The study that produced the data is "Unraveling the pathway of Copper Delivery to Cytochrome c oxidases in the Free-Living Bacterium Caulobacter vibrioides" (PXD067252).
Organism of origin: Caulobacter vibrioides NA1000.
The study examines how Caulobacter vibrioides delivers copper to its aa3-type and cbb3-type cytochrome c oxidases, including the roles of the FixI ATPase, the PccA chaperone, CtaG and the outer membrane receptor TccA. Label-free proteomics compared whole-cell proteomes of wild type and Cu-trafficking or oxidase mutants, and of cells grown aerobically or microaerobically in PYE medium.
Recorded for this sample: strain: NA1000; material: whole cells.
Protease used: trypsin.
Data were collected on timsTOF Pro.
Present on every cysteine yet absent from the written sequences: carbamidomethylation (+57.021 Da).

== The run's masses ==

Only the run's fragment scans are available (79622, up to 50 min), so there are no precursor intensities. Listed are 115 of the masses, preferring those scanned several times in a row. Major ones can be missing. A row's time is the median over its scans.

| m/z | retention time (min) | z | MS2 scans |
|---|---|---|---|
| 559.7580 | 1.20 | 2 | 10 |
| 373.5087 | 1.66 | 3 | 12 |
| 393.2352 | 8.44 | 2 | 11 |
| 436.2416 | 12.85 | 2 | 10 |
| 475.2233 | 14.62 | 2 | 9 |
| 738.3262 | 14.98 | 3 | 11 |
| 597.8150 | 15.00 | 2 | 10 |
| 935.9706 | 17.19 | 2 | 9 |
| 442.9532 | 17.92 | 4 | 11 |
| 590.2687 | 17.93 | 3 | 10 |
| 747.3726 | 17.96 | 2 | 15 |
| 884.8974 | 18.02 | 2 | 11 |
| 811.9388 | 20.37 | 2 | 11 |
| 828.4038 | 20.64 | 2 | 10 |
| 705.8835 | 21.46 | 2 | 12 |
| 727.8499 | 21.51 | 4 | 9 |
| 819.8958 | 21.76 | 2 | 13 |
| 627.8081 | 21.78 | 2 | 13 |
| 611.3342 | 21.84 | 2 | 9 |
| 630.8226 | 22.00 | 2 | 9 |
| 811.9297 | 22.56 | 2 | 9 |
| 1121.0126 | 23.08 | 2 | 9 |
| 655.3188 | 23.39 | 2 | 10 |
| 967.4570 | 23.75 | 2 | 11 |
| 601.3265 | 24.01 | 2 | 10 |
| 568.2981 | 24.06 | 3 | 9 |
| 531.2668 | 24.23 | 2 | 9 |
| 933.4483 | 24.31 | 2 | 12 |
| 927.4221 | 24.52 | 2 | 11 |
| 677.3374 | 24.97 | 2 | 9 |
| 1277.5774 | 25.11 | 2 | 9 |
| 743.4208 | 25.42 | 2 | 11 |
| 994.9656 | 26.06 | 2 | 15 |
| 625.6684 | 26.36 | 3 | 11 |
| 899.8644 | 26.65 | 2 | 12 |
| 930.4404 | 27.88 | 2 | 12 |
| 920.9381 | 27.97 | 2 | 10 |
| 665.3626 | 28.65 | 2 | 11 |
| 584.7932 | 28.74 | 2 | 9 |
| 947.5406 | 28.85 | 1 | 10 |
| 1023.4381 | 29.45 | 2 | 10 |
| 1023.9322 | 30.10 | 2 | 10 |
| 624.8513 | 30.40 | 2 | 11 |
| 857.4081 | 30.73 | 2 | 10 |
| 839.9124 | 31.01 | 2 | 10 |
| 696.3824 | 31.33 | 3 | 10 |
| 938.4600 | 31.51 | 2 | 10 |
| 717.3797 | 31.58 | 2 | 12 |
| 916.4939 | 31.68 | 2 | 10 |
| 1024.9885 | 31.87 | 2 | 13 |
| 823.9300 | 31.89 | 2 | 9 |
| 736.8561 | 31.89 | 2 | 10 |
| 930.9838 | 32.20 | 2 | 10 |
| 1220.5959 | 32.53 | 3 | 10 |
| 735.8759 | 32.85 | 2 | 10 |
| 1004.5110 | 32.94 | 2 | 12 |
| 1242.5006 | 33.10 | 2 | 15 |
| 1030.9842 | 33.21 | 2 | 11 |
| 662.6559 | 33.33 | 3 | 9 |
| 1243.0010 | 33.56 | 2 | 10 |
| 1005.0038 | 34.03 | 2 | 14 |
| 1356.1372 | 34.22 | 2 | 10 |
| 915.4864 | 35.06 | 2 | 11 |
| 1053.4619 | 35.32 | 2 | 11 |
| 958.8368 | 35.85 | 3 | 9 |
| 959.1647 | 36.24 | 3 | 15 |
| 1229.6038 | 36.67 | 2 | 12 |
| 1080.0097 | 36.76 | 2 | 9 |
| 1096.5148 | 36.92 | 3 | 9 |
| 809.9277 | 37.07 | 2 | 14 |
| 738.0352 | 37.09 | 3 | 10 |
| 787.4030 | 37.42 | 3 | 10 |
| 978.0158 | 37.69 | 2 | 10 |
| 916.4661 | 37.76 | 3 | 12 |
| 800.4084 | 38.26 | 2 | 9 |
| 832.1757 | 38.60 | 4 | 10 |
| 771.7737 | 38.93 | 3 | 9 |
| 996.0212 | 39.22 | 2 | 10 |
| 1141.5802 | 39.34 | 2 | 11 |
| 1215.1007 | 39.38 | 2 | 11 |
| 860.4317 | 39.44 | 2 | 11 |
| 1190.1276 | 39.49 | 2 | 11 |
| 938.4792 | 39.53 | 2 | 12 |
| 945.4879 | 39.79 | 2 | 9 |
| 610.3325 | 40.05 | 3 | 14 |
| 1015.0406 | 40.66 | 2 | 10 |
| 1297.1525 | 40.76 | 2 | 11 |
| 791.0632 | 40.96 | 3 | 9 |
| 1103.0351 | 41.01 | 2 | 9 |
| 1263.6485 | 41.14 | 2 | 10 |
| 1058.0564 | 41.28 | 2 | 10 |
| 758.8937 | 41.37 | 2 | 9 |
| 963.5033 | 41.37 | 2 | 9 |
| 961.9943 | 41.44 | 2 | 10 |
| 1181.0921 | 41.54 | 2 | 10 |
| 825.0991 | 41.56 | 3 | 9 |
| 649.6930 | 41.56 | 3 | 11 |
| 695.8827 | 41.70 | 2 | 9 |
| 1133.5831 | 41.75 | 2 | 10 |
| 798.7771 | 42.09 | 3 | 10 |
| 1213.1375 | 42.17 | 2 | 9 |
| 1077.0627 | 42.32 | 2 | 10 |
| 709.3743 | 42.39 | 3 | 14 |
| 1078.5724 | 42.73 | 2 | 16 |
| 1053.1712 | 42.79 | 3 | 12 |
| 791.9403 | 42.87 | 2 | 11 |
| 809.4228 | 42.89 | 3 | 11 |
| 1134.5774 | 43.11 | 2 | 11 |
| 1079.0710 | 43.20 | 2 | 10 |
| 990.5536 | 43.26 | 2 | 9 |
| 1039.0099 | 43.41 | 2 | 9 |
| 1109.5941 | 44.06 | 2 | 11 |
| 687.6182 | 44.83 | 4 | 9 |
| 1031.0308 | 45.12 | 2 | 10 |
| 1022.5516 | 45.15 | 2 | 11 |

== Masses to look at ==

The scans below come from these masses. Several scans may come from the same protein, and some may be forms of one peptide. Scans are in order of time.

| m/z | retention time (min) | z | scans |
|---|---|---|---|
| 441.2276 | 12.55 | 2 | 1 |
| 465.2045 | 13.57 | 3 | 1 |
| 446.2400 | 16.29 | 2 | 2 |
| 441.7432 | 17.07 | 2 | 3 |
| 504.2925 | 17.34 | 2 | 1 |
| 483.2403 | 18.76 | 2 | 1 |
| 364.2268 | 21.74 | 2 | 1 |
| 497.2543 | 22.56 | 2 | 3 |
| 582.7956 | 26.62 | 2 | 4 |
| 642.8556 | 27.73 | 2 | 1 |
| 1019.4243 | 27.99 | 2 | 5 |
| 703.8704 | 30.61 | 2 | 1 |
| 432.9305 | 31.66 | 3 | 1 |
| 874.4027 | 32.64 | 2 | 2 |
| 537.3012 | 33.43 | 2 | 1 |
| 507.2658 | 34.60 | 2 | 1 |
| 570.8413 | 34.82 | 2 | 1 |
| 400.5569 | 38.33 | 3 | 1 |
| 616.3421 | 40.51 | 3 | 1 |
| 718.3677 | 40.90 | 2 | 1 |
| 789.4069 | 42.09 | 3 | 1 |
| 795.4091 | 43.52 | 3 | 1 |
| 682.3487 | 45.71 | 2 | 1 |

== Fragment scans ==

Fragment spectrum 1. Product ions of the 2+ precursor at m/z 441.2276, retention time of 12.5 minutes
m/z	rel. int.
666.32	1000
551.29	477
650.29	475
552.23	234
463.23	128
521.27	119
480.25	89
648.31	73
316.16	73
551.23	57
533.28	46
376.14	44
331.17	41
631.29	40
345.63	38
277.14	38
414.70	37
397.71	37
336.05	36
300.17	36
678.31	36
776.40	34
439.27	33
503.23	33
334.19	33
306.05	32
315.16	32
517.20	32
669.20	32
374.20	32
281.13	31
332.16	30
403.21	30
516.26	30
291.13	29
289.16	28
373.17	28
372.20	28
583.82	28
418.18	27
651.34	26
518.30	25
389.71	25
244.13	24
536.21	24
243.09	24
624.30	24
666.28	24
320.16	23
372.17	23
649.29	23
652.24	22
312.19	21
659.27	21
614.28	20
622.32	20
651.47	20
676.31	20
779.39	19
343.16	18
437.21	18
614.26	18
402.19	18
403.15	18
Marked peaks: 480.25 -> y4 | 551.29 -> y5 +A | 666.32 -> y6 +D | 397.71 -> y7^2+ +K | 331.17 -> b3 +SKD | 402.19 -> b4 +A | 316.16 -> y3-NH3 | 463.23 -> y4-NH3 | 533.28 -> y5-H2O | 648.31 -> y6-H2O | 649.29 -> y6-NH3 | 776.40 -> y7-H2O | 374.20 -> a4 | 315.16 -> int(KDA)
Proposed sequence: SKDAFGTR
Match confidence: 99%

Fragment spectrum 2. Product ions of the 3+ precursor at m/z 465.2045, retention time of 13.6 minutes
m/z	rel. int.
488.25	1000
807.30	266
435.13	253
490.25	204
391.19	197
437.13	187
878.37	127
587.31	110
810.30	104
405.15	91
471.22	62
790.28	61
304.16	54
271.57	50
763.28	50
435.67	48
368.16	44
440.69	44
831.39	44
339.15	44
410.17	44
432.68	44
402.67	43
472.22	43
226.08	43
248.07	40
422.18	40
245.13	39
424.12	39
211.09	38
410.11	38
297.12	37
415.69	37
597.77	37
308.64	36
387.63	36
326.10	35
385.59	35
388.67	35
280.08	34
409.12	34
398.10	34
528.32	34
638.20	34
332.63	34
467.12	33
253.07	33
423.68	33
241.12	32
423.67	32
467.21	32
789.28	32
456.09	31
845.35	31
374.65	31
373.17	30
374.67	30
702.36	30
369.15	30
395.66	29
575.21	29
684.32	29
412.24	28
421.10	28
Marked peaks: no ion series assigned
Proposed sequence: no peptide assigned

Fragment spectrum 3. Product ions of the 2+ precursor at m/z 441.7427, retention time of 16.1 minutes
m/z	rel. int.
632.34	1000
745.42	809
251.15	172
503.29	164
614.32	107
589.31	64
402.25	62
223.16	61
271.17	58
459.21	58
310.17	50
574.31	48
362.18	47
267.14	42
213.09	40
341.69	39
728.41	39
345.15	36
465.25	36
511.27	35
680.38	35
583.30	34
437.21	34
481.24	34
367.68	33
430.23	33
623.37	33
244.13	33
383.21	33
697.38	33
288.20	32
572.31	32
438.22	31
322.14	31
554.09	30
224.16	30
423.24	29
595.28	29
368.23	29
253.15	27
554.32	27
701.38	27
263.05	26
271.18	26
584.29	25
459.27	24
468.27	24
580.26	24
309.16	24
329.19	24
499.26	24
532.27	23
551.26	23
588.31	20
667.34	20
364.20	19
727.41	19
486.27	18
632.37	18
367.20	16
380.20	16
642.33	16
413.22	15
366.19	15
Marked peaks: 288.20 -> y2 +LR | 402.25 -> y3 +N | 503.29 -> y4 +T | 632.34 -> y5 +E | 745.42 -> y6 +L | 251.15 -> b2 +HL | 380.20 -> b3 +E | 481.24 -> b4 +T | 595.28 -> b5 +N | 271.18 -> y2-NH3 | 486.27 -> y4-NH3 | 614.32 -> y5-H2O | 727.41 -> y6-H2O | 362.18 -> b3-H2O | 223.16 -> a2
Proposed sequence: HLETNLR
Match confidence: 99%

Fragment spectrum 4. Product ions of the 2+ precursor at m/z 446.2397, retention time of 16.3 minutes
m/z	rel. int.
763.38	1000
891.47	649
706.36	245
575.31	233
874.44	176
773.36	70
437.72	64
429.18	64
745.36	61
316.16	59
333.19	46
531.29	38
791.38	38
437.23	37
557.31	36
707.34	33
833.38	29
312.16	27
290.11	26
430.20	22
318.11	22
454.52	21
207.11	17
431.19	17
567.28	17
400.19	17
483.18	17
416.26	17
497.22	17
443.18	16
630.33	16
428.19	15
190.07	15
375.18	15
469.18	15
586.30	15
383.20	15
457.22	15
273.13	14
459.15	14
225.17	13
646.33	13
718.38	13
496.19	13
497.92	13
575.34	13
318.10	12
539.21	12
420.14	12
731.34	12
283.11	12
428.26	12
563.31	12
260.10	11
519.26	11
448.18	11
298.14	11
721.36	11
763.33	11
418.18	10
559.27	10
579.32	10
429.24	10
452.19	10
Marked peaks: 333.19 -> y3 +SAR | 575.31 -> y5 +EL | 706.36 -> y6 +M | 763.38 -> y7 +G | 646.33 -> b6 | 316.16 -> y3-NH3 | 428.26 -> y4-H2O | 429.24 -> y4-NH3 | 557.31 -> y5-H2O | 745.36 -> y7-H2O | 428.19 -> b4-H2O | 429.18 -> b4-NH3 | 437.23 -> precursor-H2O^2+ | 437.72 -> precursor-NH3^2+ | 891.47 -> precursor | 318.11 -> int(GME)
Proposed sequence: KGMELSAR
Match confidence: 99%

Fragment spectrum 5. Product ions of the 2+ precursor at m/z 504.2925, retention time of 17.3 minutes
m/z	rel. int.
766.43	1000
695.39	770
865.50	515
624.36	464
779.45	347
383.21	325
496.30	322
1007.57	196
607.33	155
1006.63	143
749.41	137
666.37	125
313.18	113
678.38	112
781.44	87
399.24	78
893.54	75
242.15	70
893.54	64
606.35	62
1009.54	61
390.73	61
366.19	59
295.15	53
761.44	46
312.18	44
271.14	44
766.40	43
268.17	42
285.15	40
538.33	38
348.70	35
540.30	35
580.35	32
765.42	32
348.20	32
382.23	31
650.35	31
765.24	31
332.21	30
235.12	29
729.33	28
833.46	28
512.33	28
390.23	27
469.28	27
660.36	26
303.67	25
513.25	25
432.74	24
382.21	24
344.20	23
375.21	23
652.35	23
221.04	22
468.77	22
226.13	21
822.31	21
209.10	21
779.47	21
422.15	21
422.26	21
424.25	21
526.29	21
Marked peaks: 312.18 -> y2 +HR | 383.21 -> y3 +A | 496.30 -> y4 +I | 624.36 -> y5 +Q | 695.39 -> y6 +A | 348.20 -> y6^2+ | 766.43 -> y7 +A | 865.50 -> y8 +V | 468.77 -> y9^2+ +A | 242.15 -> b3 +AAV | 313.18 -> b4 +A | 833.46 -> b9 | 295.15 -> y2-NH3 | 366.19 -> y3-NH3 | 607.33 -> y5-NH3 | 749.41 -> y7-NH3 | 1007.57 -> precursor | 209.10 -> int(AH) | 271.14 -> int(AAQ)
Proposed sequence: AAVAAQIAHR
Match confidence: 99%

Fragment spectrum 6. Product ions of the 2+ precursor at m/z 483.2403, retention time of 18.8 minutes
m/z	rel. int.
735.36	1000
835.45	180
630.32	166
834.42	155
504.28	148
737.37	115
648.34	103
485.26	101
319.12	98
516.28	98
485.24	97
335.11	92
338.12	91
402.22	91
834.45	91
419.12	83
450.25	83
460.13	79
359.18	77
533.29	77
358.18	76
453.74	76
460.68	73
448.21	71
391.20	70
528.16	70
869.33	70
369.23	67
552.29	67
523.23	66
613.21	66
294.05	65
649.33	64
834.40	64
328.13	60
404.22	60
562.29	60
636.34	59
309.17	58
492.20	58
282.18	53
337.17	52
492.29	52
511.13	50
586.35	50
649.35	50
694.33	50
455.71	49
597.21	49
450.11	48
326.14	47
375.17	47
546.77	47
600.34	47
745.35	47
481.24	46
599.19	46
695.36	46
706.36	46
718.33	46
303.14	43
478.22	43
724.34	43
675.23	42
Marked peaks: no ion series assigned
Proposed sequence: unidentified

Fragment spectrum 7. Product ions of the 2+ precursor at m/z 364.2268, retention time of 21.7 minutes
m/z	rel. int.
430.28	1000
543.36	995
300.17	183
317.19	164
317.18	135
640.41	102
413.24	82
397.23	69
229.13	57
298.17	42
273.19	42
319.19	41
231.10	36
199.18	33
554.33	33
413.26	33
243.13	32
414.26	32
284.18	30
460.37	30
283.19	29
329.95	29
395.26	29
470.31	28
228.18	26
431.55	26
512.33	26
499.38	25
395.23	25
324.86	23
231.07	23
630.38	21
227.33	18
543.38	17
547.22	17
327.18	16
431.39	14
Marked peaks: 317.19 -> y3 +AAR | 430.28 -> y4 +L | 543.36 -> y5 +I | 640.41 -> y6 +P | 298.17 -> b3 +SPI | 229.13 -> y2-NH3 | 300.17 -> y3-NH3 | 395.26 -> int(PILA)
Proposed sequence: SPILAAR
Match confidence: 99%

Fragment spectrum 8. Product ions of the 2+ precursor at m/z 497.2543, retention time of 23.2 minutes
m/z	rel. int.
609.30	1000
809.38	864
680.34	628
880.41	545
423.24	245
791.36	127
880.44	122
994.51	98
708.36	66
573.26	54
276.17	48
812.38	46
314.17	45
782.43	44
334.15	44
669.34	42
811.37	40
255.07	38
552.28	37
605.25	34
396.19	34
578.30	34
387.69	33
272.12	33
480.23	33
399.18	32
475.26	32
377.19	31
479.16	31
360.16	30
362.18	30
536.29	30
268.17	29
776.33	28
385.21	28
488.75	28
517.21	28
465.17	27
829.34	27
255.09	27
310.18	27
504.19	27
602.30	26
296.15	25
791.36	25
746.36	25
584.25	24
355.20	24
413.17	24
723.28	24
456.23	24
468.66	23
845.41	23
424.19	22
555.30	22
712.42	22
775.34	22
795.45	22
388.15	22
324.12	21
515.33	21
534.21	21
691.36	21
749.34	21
Marked peaks: 276.17 -> y2 +TR | 423.24 -> y3 +F | 552.28 -> y4 +E | 609.30 -> y5 +G | 680.34 -> y6 +A | 809.38 -> y7 +E | 880.41 -> y8 +A | 314.17 -> b3 +LAE | 385.21 -> b4 +A | 296.15 -> y5-H2O^2+ | 791.36 -> y7-H2O | 396.19 -> y7-H2O^2+ | 272.12 -> int(AEA)
Proposed sequence: LAEAGEFTR
Match confidence: 99%

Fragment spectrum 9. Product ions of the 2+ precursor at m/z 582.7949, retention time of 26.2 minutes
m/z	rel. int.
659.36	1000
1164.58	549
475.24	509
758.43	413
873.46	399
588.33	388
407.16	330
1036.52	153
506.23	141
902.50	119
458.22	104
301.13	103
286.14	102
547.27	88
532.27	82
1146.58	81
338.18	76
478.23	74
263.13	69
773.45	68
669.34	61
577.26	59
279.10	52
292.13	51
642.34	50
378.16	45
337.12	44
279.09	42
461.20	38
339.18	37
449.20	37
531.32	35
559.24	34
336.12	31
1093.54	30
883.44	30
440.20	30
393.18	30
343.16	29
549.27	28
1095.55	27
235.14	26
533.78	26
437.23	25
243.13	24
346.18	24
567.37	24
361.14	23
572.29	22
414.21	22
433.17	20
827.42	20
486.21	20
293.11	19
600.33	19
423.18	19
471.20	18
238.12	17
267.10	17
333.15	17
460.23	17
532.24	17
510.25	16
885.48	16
Marked peaks: 338.18 -> y2 +YR | 475.24 -> y3 +H | 588.33 -> y4 +I | 659.36 -> y5 +A | 758.43 -> y6 +V | 873.46 -> y7 +D | 437.23 -> y7^2+ | 1036.52 -> y8 +Y | 1093.54 -> y9 +G | 547.27 -> y9^2+ | 292.13 -> b3 +AGY | 407.16 -> b4 +D | 506.23 -> b5 +V | 577.26 -> b6 +A | 827.42 -> b8 +IH | 414.21 -> b8^2+ | 458.22 -> y3-NH3 | 642.34 -> y5-NH3 | 510.25 -> y8-NH3^2+ | 559.24 -> b6-H2O | 478.23 -> a5 | 549.27 -> a6 | 1164.58 -> precursor | 286.14 -> int(DVA) | 301.13 -> int(HY) | 336.12 -> int(GYD) | 449.20 -> int(YDVA)
Proposed sequence: AGYDVAIHYR
Match confidence: 99%

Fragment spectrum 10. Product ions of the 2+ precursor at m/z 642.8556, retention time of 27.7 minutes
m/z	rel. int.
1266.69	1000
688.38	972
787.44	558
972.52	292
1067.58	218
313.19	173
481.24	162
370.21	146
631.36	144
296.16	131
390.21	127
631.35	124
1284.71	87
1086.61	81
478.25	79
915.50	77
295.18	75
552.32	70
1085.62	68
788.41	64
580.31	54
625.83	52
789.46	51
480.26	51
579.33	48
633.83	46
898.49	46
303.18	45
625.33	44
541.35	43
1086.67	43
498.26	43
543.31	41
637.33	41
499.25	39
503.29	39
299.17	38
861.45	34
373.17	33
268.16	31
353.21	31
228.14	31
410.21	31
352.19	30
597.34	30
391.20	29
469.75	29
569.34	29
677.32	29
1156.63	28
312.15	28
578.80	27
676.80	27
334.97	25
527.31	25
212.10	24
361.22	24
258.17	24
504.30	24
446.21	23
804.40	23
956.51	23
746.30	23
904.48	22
Marked peaks: 303.18 -> y2 +QR | 390.21 -> y3 +S | 503.29 -> y4 +L | 631.35 -> y6 +GA | 688.38 -> y7 +G | 787.44 -> y8 +V | 915.50 -> y9 +Q | 972.52 -> y10 +G | 1085.62 -> y11 +L | 543.31 -> y11^2+ | 1156.63 -> y12 +A | 313.19 -> b3 +QAL | 370.21 -> b4 +G | 498.26 -> b5 +Q | 597.34 -> b6 +V | 898.49 -> y9-NH3 | 478.25 -> y10-NH3^2+ | 1067.58 -> y11-H2O | 295.18 -> b3-H2O | 296.16 -> b3-NH3 | 352.19 -> b4-H2O | 480.26 -> b5-H2O | 481.24 -> b5-NH3 | 579.33 -> b6-H2O | 580.31 -> b6-NH3 | 637.33 -> b7-NH3 | 569.34 -> a6 | 1284.71 -> precursor | 228.14 -> int(QV) | 299.17 -> int(LGQ)
Proposed sequence: QALGQVGGALSQR
Match confidence: 99%

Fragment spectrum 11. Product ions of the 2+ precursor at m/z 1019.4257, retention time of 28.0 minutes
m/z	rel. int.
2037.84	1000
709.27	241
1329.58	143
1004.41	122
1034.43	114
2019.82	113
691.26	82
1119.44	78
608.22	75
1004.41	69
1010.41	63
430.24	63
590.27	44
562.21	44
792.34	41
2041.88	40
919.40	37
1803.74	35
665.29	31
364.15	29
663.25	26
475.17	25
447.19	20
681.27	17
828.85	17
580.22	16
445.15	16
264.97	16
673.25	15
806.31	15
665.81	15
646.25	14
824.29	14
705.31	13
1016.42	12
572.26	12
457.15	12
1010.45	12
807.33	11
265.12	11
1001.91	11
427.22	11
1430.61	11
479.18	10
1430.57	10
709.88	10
Marked peaks: 430.24 -> y4 | 590.27 -> y5 +C | 705.31 -> y6 +D | 792.34 -> y7 +S | 1004.41 -> y9 +PD | 1119.44 -> y10 +D | 1329.58 -> y12 +PL | 665.29 -> y12^2+ | 1430.61 -> y13 +T | 1803.74 -> y16 +EDE | 364.15 -> b3 +YAE | 479.18 -> b4 +D | 608.22 -> b5 +E | 709.27 -> b6 +T | 806.31 -> b7 +P | 919.40 -> b8 +L | 1034.43 -> b9 +D | 572.26 -> y5-H2O | 828.85 -> y15-H2O^2+ | 691.26 -> b6-H2O | 1016.42 -> b9-H2O | 1430.57 -> b13-H2O | 580.22 -> a5 | 681.27 -> a6 | 1010.41 -> precursor-H2O^2+ | 2037.84 -> precursor | 427.22 -> int(TPLD) | 445.15 -> int(AEDE) | 475.17 -> int(EDET)
Proposed sequence: YAEDETPLDPDSDCPASR
Match confidence: 99%

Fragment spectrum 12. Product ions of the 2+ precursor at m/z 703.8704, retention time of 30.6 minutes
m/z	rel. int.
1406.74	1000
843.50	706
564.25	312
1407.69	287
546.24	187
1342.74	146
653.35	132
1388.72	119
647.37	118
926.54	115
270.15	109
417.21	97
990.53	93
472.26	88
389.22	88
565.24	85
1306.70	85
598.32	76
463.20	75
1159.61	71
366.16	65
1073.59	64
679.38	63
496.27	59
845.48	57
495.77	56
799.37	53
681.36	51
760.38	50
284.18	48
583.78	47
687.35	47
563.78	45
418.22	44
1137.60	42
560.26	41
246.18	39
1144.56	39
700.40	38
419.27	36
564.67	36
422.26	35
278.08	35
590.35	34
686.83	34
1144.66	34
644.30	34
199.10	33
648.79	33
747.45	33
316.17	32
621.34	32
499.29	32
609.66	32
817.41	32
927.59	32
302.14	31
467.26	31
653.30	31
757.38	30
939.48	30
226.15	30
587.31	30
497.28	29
Marked peaks: 246.18 -> y2 +VK | 590.35 -> y6 | 647.37 -> y7 +G | 843.50 -> y9 +PV | 422.26 -> y9^2+ | 990.53 -> y10 +M(ox) | 495.77 -> y10^2+ | 1137.60 -> y11 +F | 653.35 -> y13^2+ +PA | 199.10 -> b2 +TP | 270.15 -> b3 +A | 417.21 -> b4 +F | 564.25 -> b5 +M(ox) | 760.38 -> b7 +PV | 546.24 -> b5-H2O | 799.37 -> b8-H2O | 389.22 -> a4 | 1406.74 -> precursor | 316.17 -> int(PAF) | 463.20 -> int(PAFM(ox))
Proposed sequence: TPAFM(ox)PVGTAATVK
Match confidence: 99%

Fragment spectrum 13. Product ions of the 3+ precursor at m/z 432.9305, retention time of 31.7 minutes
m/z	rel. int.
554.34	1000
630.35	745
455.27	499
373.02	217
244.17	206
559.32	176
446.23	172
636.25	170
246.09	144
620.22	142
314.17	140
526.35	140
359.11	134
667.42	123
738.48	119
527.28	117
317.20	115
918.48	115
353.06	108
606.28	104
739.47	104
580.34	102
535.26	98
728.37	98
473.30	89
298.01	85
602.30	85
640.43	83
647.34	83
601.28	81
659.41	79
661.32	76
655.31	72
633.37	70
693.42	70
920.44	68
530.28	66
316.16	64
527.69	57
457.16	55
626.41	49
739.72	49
Marked peaks: 317.20 -> y3 +AAR | 446.23 -> y4 +E | 559.32 -> y5 +L | 630.35 -> y6 +A | 455.27 -> b4 | 554.34 -> b5 +V | 667.42 -> b6 +L | 526.35 -> a5 | 314.17 -> int(ALE)
Proposed sequence: RIGQVLALEAAR
Match confidence: 99%

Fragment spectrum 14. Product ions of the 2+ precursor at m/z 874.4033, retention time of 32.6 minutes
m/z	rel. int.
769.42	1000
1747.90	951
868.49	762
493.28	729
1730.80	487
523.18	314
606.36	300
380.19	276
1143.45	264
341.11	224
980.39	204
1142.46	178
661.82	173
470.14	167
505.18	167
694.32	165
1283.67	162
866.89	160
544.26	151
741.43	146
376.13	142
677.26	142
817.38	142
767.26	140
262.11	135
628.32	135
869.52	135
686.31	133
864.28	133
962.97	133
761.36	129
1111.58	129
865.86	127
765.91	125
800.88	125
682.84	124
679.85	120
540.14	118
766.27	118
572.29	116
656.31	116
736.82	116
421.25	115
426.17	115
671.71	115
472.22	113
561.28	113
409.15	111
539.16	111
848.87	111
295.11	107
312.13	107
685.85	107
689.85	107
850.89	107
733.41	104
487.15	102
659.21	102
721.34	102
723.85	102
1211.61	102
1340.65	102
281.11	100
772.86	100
Marked peaks: 262.11 -> y3 +GGE | 523.18 -> y6 +GGM(ox) | 766.27 -> y8 +EN | 1142.46 -> y11 +YVN | 380.19 -> b3 +LEH | 493.28 -> b4 +L | 606.36 -> b5 +L | 769.42 -> b6 +Y | 868.49 -> b7 +V | 1111.58 -> b9 +NE | 800.88 -> b15^2+ | 505.18 -> y6-H2O | 661.82 -> b12-NH3^2+ | 741.43 -> a6
Proposed sequence: LEHLLYVNENGGM(ox)GGE
Match confidence: 99%

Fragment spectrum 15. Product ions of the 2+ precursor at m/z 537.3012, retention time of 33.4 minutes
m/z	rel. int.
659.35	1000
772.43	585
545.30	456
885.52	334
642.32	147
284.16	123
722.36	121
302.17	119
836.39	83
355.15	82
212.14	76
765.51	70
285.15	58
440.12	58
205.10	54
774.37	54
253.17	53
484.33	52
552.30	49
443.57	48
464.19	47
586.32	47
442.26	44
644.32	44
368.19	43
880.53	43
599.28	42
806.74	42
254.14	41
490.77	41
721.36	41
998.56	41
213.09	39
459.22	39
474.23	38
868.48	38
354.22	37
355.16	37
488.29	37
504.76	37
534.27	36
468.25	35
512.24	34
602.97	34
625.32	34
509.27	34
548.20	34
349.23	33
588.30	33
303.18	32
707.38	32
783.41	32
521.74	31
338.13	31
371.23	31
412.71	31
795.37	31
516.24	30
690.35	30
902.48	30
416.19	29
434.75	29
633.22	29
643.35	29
Marked peaks: 488.29 -> y4 | 545.30 -> y5 +G | 659.35 -> y6 +N | 772.43 -> y7 +L | 885.52 -> y8 +L | 302.17 -> b3 +STL | 586.32 -> b6 +LNG | 642.32 -> y6-NH3 | 868.48 -> y8-NH3 | 434.75 -> y8-NH3^2+ | 284.16 -> b3-H2O | 285.15 -> int(LNG)
Proposed sequence: STLLNGLAER
Match confidence: 99%

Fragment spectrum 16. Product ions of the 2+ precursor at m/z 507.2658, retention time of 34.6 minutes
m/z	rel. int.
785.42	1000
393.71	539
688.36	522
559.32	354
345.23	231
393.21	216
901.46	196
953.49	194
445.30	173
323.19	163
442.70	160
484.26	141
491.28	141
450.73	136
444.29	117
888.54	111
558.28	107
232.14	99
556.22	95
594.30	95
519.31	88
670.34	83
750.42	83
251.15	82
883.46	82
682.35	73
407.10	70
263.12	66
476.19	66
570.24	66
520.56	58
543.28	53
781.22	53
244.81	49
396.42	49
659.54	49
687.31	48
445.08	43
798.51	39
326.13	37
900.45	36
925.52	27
Marked peaks: 232.14 -> y2 +GR | 345.23 -> y3 +L | 444.29 -> y4 +V | 559.32 -> y5 +D | 688.36 -> y6 +E | 785.42 -> y7 +P | 393.21 -> y7^2+ | 900.45 -> y8 +D | 450.73 -> y8^2+ | 570.24 -> b5
Proposed sequence: IDPEDVLGR
Match confidence: 99%

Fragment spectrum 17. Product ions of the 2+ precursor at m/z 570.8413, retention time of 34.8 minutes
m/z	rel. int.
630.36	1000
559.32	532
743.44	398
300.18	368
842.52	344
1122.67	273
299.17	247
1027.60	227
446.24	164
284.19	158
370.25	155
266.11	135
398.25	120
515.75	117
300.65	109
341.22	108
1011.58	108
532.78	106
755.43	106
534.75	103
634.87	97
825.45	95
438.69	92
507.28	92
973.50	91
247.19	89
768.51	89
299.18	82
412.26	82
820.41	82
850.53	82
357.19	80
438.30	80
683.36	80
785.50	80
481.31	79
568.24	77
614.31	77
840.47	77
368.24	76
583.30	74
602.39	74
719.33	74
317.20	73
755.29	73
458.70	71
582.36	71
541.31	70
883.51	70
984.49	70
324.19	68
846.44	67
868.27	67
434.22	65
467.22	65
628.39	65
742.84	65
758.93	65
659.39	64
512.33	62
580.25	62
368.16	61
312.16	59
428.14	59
Compared with scan 13, this peptide measures about 156.10 Da lighter. The peaks in common include that scan's y3, y4, y5 and y6. Moved by the same mass: scan 13's b4 to 299.17 (b3 here), b5 to 398.25 (b4 here).
Marked peaks: 317.20 -> y3 +AAR | 446.24 -> y4 +E | 559.32 -> y5 +L | 630.36 -> y6 +A | 743.44 -> y7 +L | 842.52 -> y8 +V | 1027.60 -> y10 +GQ | 299.17 -> b3 +IGQ | 398.25 -> b4 +V | 582.36 -> b6 +LA | 541.31 -> y5-H2O | 370.25 -> a4 | 412.26 -> int(QVLA)
Proposed sequence: IGQVLALEAAR
Match confidence: 99%

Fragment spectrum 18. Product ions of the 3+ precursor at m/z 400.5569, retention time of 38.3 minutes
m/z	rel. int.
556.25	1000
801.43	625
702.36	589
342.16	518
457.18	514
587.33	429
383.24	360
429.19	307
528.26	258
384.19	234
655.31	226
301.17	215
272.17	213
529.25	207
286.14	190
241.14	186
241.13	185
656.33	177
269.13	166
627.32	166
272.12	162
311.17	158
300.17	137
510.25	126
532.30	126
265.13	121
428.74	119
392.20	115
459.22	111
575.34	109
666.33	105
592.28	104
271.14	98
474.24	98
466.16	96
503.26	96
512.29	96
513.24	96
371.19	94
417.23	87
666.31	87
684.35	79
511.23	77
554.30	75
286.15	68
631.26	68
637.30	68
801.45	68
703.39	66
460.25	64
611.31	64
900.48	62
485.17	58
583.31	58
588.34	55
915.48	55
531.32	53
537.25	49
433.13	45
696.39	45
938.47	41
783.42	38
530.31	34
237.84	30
Marked peaks: 383.24 -> y3 +HVK | 530.31 -> y4 +F | 587.33 -> y5 +G | 702.36 -> y6 +D | 801.43 -> y7 +V | 900.48 -> y8 +V | 300.17 -> b2 +LW | 684.35 -> y6-H2O | 783.42 -> y7-H2O | 272.17 -> a2 | 342.16 -> int(GFH) | 371.19 -> int(VVDG)
Proposed sequence: LWVVDGFHVK
Match confidence: 99%

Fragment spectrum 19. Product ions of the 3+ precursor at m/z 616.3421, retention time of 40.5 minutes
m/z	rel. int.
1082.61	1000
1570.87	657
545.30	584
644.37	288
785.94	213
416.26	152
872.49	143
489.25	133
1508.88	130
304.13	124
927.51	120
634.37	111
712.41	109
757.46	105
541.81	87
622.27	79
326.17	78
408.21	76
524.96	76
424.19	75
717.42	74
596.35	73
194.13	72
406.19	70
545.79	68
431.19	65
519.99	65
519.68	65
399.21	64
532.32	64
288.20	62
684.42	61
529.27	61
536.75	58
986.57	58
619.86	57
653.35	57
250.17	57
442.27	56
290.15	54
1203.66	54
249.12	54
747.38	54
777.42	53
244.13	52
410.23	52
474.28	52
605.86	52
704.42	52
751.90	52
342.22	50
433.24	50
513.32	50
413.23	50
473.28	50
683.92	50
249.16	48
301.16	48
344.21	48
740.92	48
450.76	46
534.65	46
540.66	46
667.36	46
Marked peaks: 416.26 -> y4 | 545.30 -> y5 +E | 644.37 -> y6 +V | 757.46 -> y7 +L | 872.49 -> y8 +D | 1082.61 -> y10 +PI | 541.81 -> y10^2+ | 605.86 -> y11^2+ +K | 634.37 -> y12^2+ +G | 683.92 -> y13^2+ +V | 712.41 -> y14^2+ +G | 1570.87 -> y15 +M(ox) | 785.94 -> y15^2+ | 424.19 -> b3 +YLM(ox) | 545.79 -> b10^2+ | 1203.66 -> b11 +L | 751.90 -> b14^2+ +VEA | 777.42 -> y15-NH3^2+ | 406.19 -> b3-H2O | 747.38 -> b7-H2O | 249.16 -> a2 | 304.13 -> int(M(ox)GV) | 326.17 -> int(PID) | 342.22 -> int(GVGK) | 684.42 -> y13^2+ isotope
Proposed sequence: YLM(ox)GVGKPIDLVEAVAR
Match confidence: 99%

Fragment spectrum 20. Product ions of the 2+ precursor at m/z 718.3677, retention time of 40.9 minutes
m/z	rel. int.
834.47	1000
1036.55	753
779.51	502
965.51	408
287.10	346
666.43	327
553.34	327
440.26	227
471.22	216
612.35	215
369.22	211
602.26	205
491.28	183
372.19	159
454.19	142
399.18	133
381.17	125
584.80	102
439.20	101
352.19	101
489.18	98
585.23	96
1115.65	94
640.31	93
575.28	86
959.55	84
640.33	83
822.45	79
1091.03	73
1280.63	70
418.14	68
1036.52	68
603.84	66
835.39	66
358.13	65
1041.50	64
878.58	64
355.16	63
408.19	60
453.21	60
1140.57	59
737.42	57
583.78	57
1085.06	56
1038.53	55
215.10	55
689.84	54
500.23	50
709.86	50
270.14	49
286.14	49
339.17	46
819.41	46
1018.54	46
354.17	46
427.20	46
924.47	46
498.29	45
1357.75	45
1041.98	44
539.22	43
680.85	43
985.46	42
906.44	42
Marked peaks: 491.28 -> y5 | 737.42 -> y7 +FV | 834.47 -> y8 +P | 965.51 -> y9 +M | 1036.55 -> y10 +A | 287.10 -> b3 +DGN | 471.22 -> b5 +IA | 602.26 -> b6 +M | 1018.54 -> y10-H2O | 453.21 -> b5-H2O | 454.19 -> b5-NH3 | 585.23 -> b6-NH3 | 709.86 -> precursor-NH3^2+ | 575.28 -> int(PFVSSG)
Proposed sequence: DGNIAMPFVSSGLK
Match confidence: 90%

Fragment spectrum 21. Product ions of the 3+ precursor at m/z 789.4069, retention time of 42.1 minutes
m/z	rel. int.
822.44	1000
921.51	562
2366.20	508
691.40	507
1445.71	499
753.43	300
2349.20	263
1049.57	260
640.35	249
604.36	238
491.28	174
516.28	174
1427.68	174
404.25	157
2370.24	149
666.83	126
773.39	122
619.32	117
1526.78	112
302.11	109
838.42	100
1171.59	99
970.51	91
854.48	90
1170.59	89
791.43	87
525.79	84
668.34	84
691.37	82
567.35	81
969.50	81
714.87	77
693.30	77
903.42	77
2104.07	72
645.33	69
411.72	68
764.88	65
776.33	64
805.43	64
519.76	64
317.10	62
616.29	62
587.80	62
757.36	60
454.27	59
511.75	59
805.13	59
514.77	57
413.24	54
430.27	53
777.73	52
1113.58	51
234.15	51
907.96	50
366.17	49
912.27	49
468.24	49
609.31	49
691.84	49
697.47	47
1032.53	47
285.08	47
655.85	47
Marked peaks: 404.25 -> y4 | 491.28 -> y5 +S | 604.36 -> y6 +L | 691.40 -> y7 +S | 822.44 -> y8 +M | 411.72 -> y8^2+ | 921.51 -> y9 +V | 1049.57 -> y10 +Q | 655.85 -> y13^2+ +GGF | 302.11 -> b2 +WD | 640.35 -> b5 +KPI | 753.43 -> b6 +L | 854.48 -> b7 +T | 969.50 -> b8 +D | 1113.58 -> b10 +SG | 1170.59 -> b11 +G | 1445.71 -> b13 +FQ | 838.42 -> b15^2+ +VM | 805.43 -> y8-NH3 | 1032.53 -> y10-NH3 | 516.28 -> y10-H2O^2+ | 519.76 -> b9-H2O^2+ | 1427.68 -> b13-H2O | 1526.78 -> b14-H2O | 2366.20 -> precursor | 454.27 -> int(DKPI) | 970.51 -> b8 isotope | 1171.59 -> b11 isotope
Proposed sequence: WDKPILTDSGGFQVMSLSGISK
Match confidence: 99%

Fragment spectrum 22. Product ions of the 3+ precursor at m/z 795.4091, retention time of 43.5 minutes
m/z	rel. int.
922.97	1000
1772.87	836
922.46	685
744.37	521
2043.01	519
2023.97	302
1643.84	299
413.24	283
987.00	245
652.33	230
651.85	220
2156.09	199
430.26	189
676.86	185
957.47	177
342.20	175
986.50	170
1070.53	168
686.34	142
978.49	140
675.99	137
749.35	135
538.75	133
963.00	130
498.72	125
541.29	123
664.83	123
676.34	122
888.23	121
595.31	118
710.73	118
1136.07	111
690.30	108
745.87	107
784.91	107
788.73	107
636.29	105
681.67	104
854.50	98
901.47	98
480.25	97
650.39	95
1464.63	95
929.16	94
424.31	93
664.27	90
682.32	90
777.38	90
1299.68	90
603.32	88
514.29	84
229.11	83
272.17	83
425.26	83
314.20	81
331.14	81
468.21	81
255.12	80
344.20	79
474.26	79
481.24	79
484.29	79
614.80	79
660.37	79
Marked peaks: 744.37 -> y13^2+ | 1643.84 -> y15 +GV | 1772.87 -> y16 +E | 922.46 -> y17^2+ +A | 986.50 -> y18^2+ +Q | 2043.01 -> y19 +A | 681.67 -> y19^3+ | 2156.09 -> y20 +L | 1136.07 -> y21^2+ +D | 229.11 -> b2 +LD | 342.20 -> b3 +L | 413.24 -> b4 +A | 541.29 -> b5 +Q | 314.20 -> y2-NH3 | 784.91 -> y14-H2O^2+ | 595.31 -> b6-NH3 | 922.97 -> y17^2+ isotope | 987.00 -> y18^2+ isotope
Proposed sequence: LDLAQAEGVADLIDAETEAQRR
Match confidence: 90%

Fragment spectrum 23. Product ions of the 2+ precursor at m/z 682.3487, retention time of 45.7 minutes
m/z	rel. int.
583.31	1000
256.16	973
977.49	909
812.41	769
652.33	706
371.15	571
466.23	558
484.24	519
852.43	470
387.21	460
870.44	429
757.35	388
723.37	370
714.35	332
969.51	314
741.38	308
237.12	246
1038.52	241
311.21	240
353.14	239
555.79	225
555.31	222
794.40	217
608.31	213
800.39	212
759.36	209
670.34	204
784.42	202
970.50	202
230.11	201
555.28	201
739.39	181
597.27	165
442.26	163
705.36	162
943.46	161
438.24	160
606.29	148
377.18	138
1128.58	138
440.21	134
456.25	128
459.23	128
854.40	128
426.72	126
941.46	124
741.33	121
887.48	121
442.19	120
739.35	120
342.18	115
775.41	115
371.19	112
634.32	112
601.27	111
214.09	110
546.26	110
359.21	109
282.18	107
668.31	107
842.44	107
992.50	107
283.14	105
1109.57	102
Marked peaks: 977.49 -> y10 | 256.16 -> b3 +AAL | 387.21 -> b4 +M | 757.35 -> b8 | 870.44 -> b9 +I | 969.51 -> b10 +V | 377.18 -> y4-H2O | 739.35 -> b8-H2O | 852.43 -> b9-H2O | 1038.52 -> b11-H2O | 1109.57 -> b12-H2O | 359.21 -> a4 | 842.44 -> a9 | 230.11 -> int(SAA) | 342.18 -> int(LMP) | 484.24 -> int(PDGTI) | 583.31 -> int(PDGTIV)
Proposed sequence: AALMPDGTIVSAAF
Match confidence: 90%

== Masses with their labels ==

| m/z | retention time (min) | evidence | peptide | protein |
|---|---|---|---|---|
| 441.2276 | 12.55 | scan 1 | SKDAFGTR | tgt |
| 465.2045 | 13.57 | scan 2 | no label | - |
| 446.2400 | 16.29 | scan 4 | KGMELSAR | tgt |
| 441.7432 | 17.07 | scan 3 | HLETNLR | SDR pteridine reductase (A0A0H3C5D6) |
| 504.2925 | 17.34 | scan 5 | AAVAAQIAHR | Isoaspartyl peptidase (A0A0H3C578) |
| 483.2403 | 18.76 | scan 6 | no label | - |
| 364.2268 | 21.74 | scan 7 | SPILAAR | Isoaspartyl peptidase (A0A0H3C578) |
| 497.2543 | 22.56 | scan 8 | LAEAGEFTR | mnmE |
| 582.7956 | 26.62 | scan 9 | AGYDVAIHYR | SDR pteridine reductase (A0A0H3C5D6) |
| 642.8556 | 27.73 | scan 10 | QALGQVGGALSQR | mnmE |
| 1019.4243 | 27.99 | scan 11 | YAEDETPLDPDSDCPASR | tgt |
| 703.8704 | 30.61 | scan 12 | TPAFM(ox)PVGTAATVK | tgt |
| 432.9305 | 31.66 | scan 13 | RIGQVLALEAAR | SDR pteridine reductase (A0A0H3C5D6) |
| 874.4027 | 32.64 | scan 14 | LEHLLYVNENGGM(ox)GGE | sixA |
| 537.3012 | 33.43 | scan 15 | STLLNGLAER | mnmE |
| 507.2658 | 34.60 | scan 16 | IDPEDVLGR | mnmE |
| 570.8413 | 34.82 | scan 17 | IGQVLALEAAR | SDR pteridine reductase (A0A0H3C5D6) |
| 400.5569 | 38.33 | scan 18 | LWVVDGFHVK | mnmE |
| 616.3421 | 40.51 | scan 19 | YLM(ox)GVGKPIDLVEAVAR | tgt |
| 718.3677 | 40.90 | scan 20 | DGNIAMPFVSSGLK | Isoaspartyl peptidase (A0A0H3C578) |
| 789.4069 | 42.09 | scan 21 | WDKPILTDSGGFQVMSLSGISK | tgt |
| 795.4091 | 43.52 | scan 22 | LDLAQAEGVADLIDAETEAQRR | mnmE |
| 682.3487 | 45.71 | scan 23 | AALMPDGTIVSAAF | Isoaspartyl peptidase (A0A0H3C578) |

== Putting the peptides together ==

- Scans 1, 4, 11, 12, 19 and 21: 6 peptides of Queuine tRNA-ribosyltransferase (tgt, Q9A7Y1). These scans cover residues 29-42, 85-106, 161-168, 173-180, 245-261 and 294-311 of its 371 residues.
- Scans 3, 9, 13 and 17: 4 peptides of SDR pteridine reductase (CCNA_00422, A0A0H3C5D6). These scans cover residues 15-36 and 108-114 of its 250 residues.
- Scans 5, 7, 20 and 23: 4 peptides of Isoaspartyl peptidase (CCNA_00096, A0A0H3C578). These scans cover residues 102-108, 221-230, 264-277 and 279-292 of its 292 residues.
- Scans 8, 10, 15, 16, 18 and 22: 6 peptides of tRNA modification GTPase MnmE (mnmE, B8GW34). These scans cover residues 101-109, 117-151, 226-235, 296-305 and 429-437 of its 446 residues.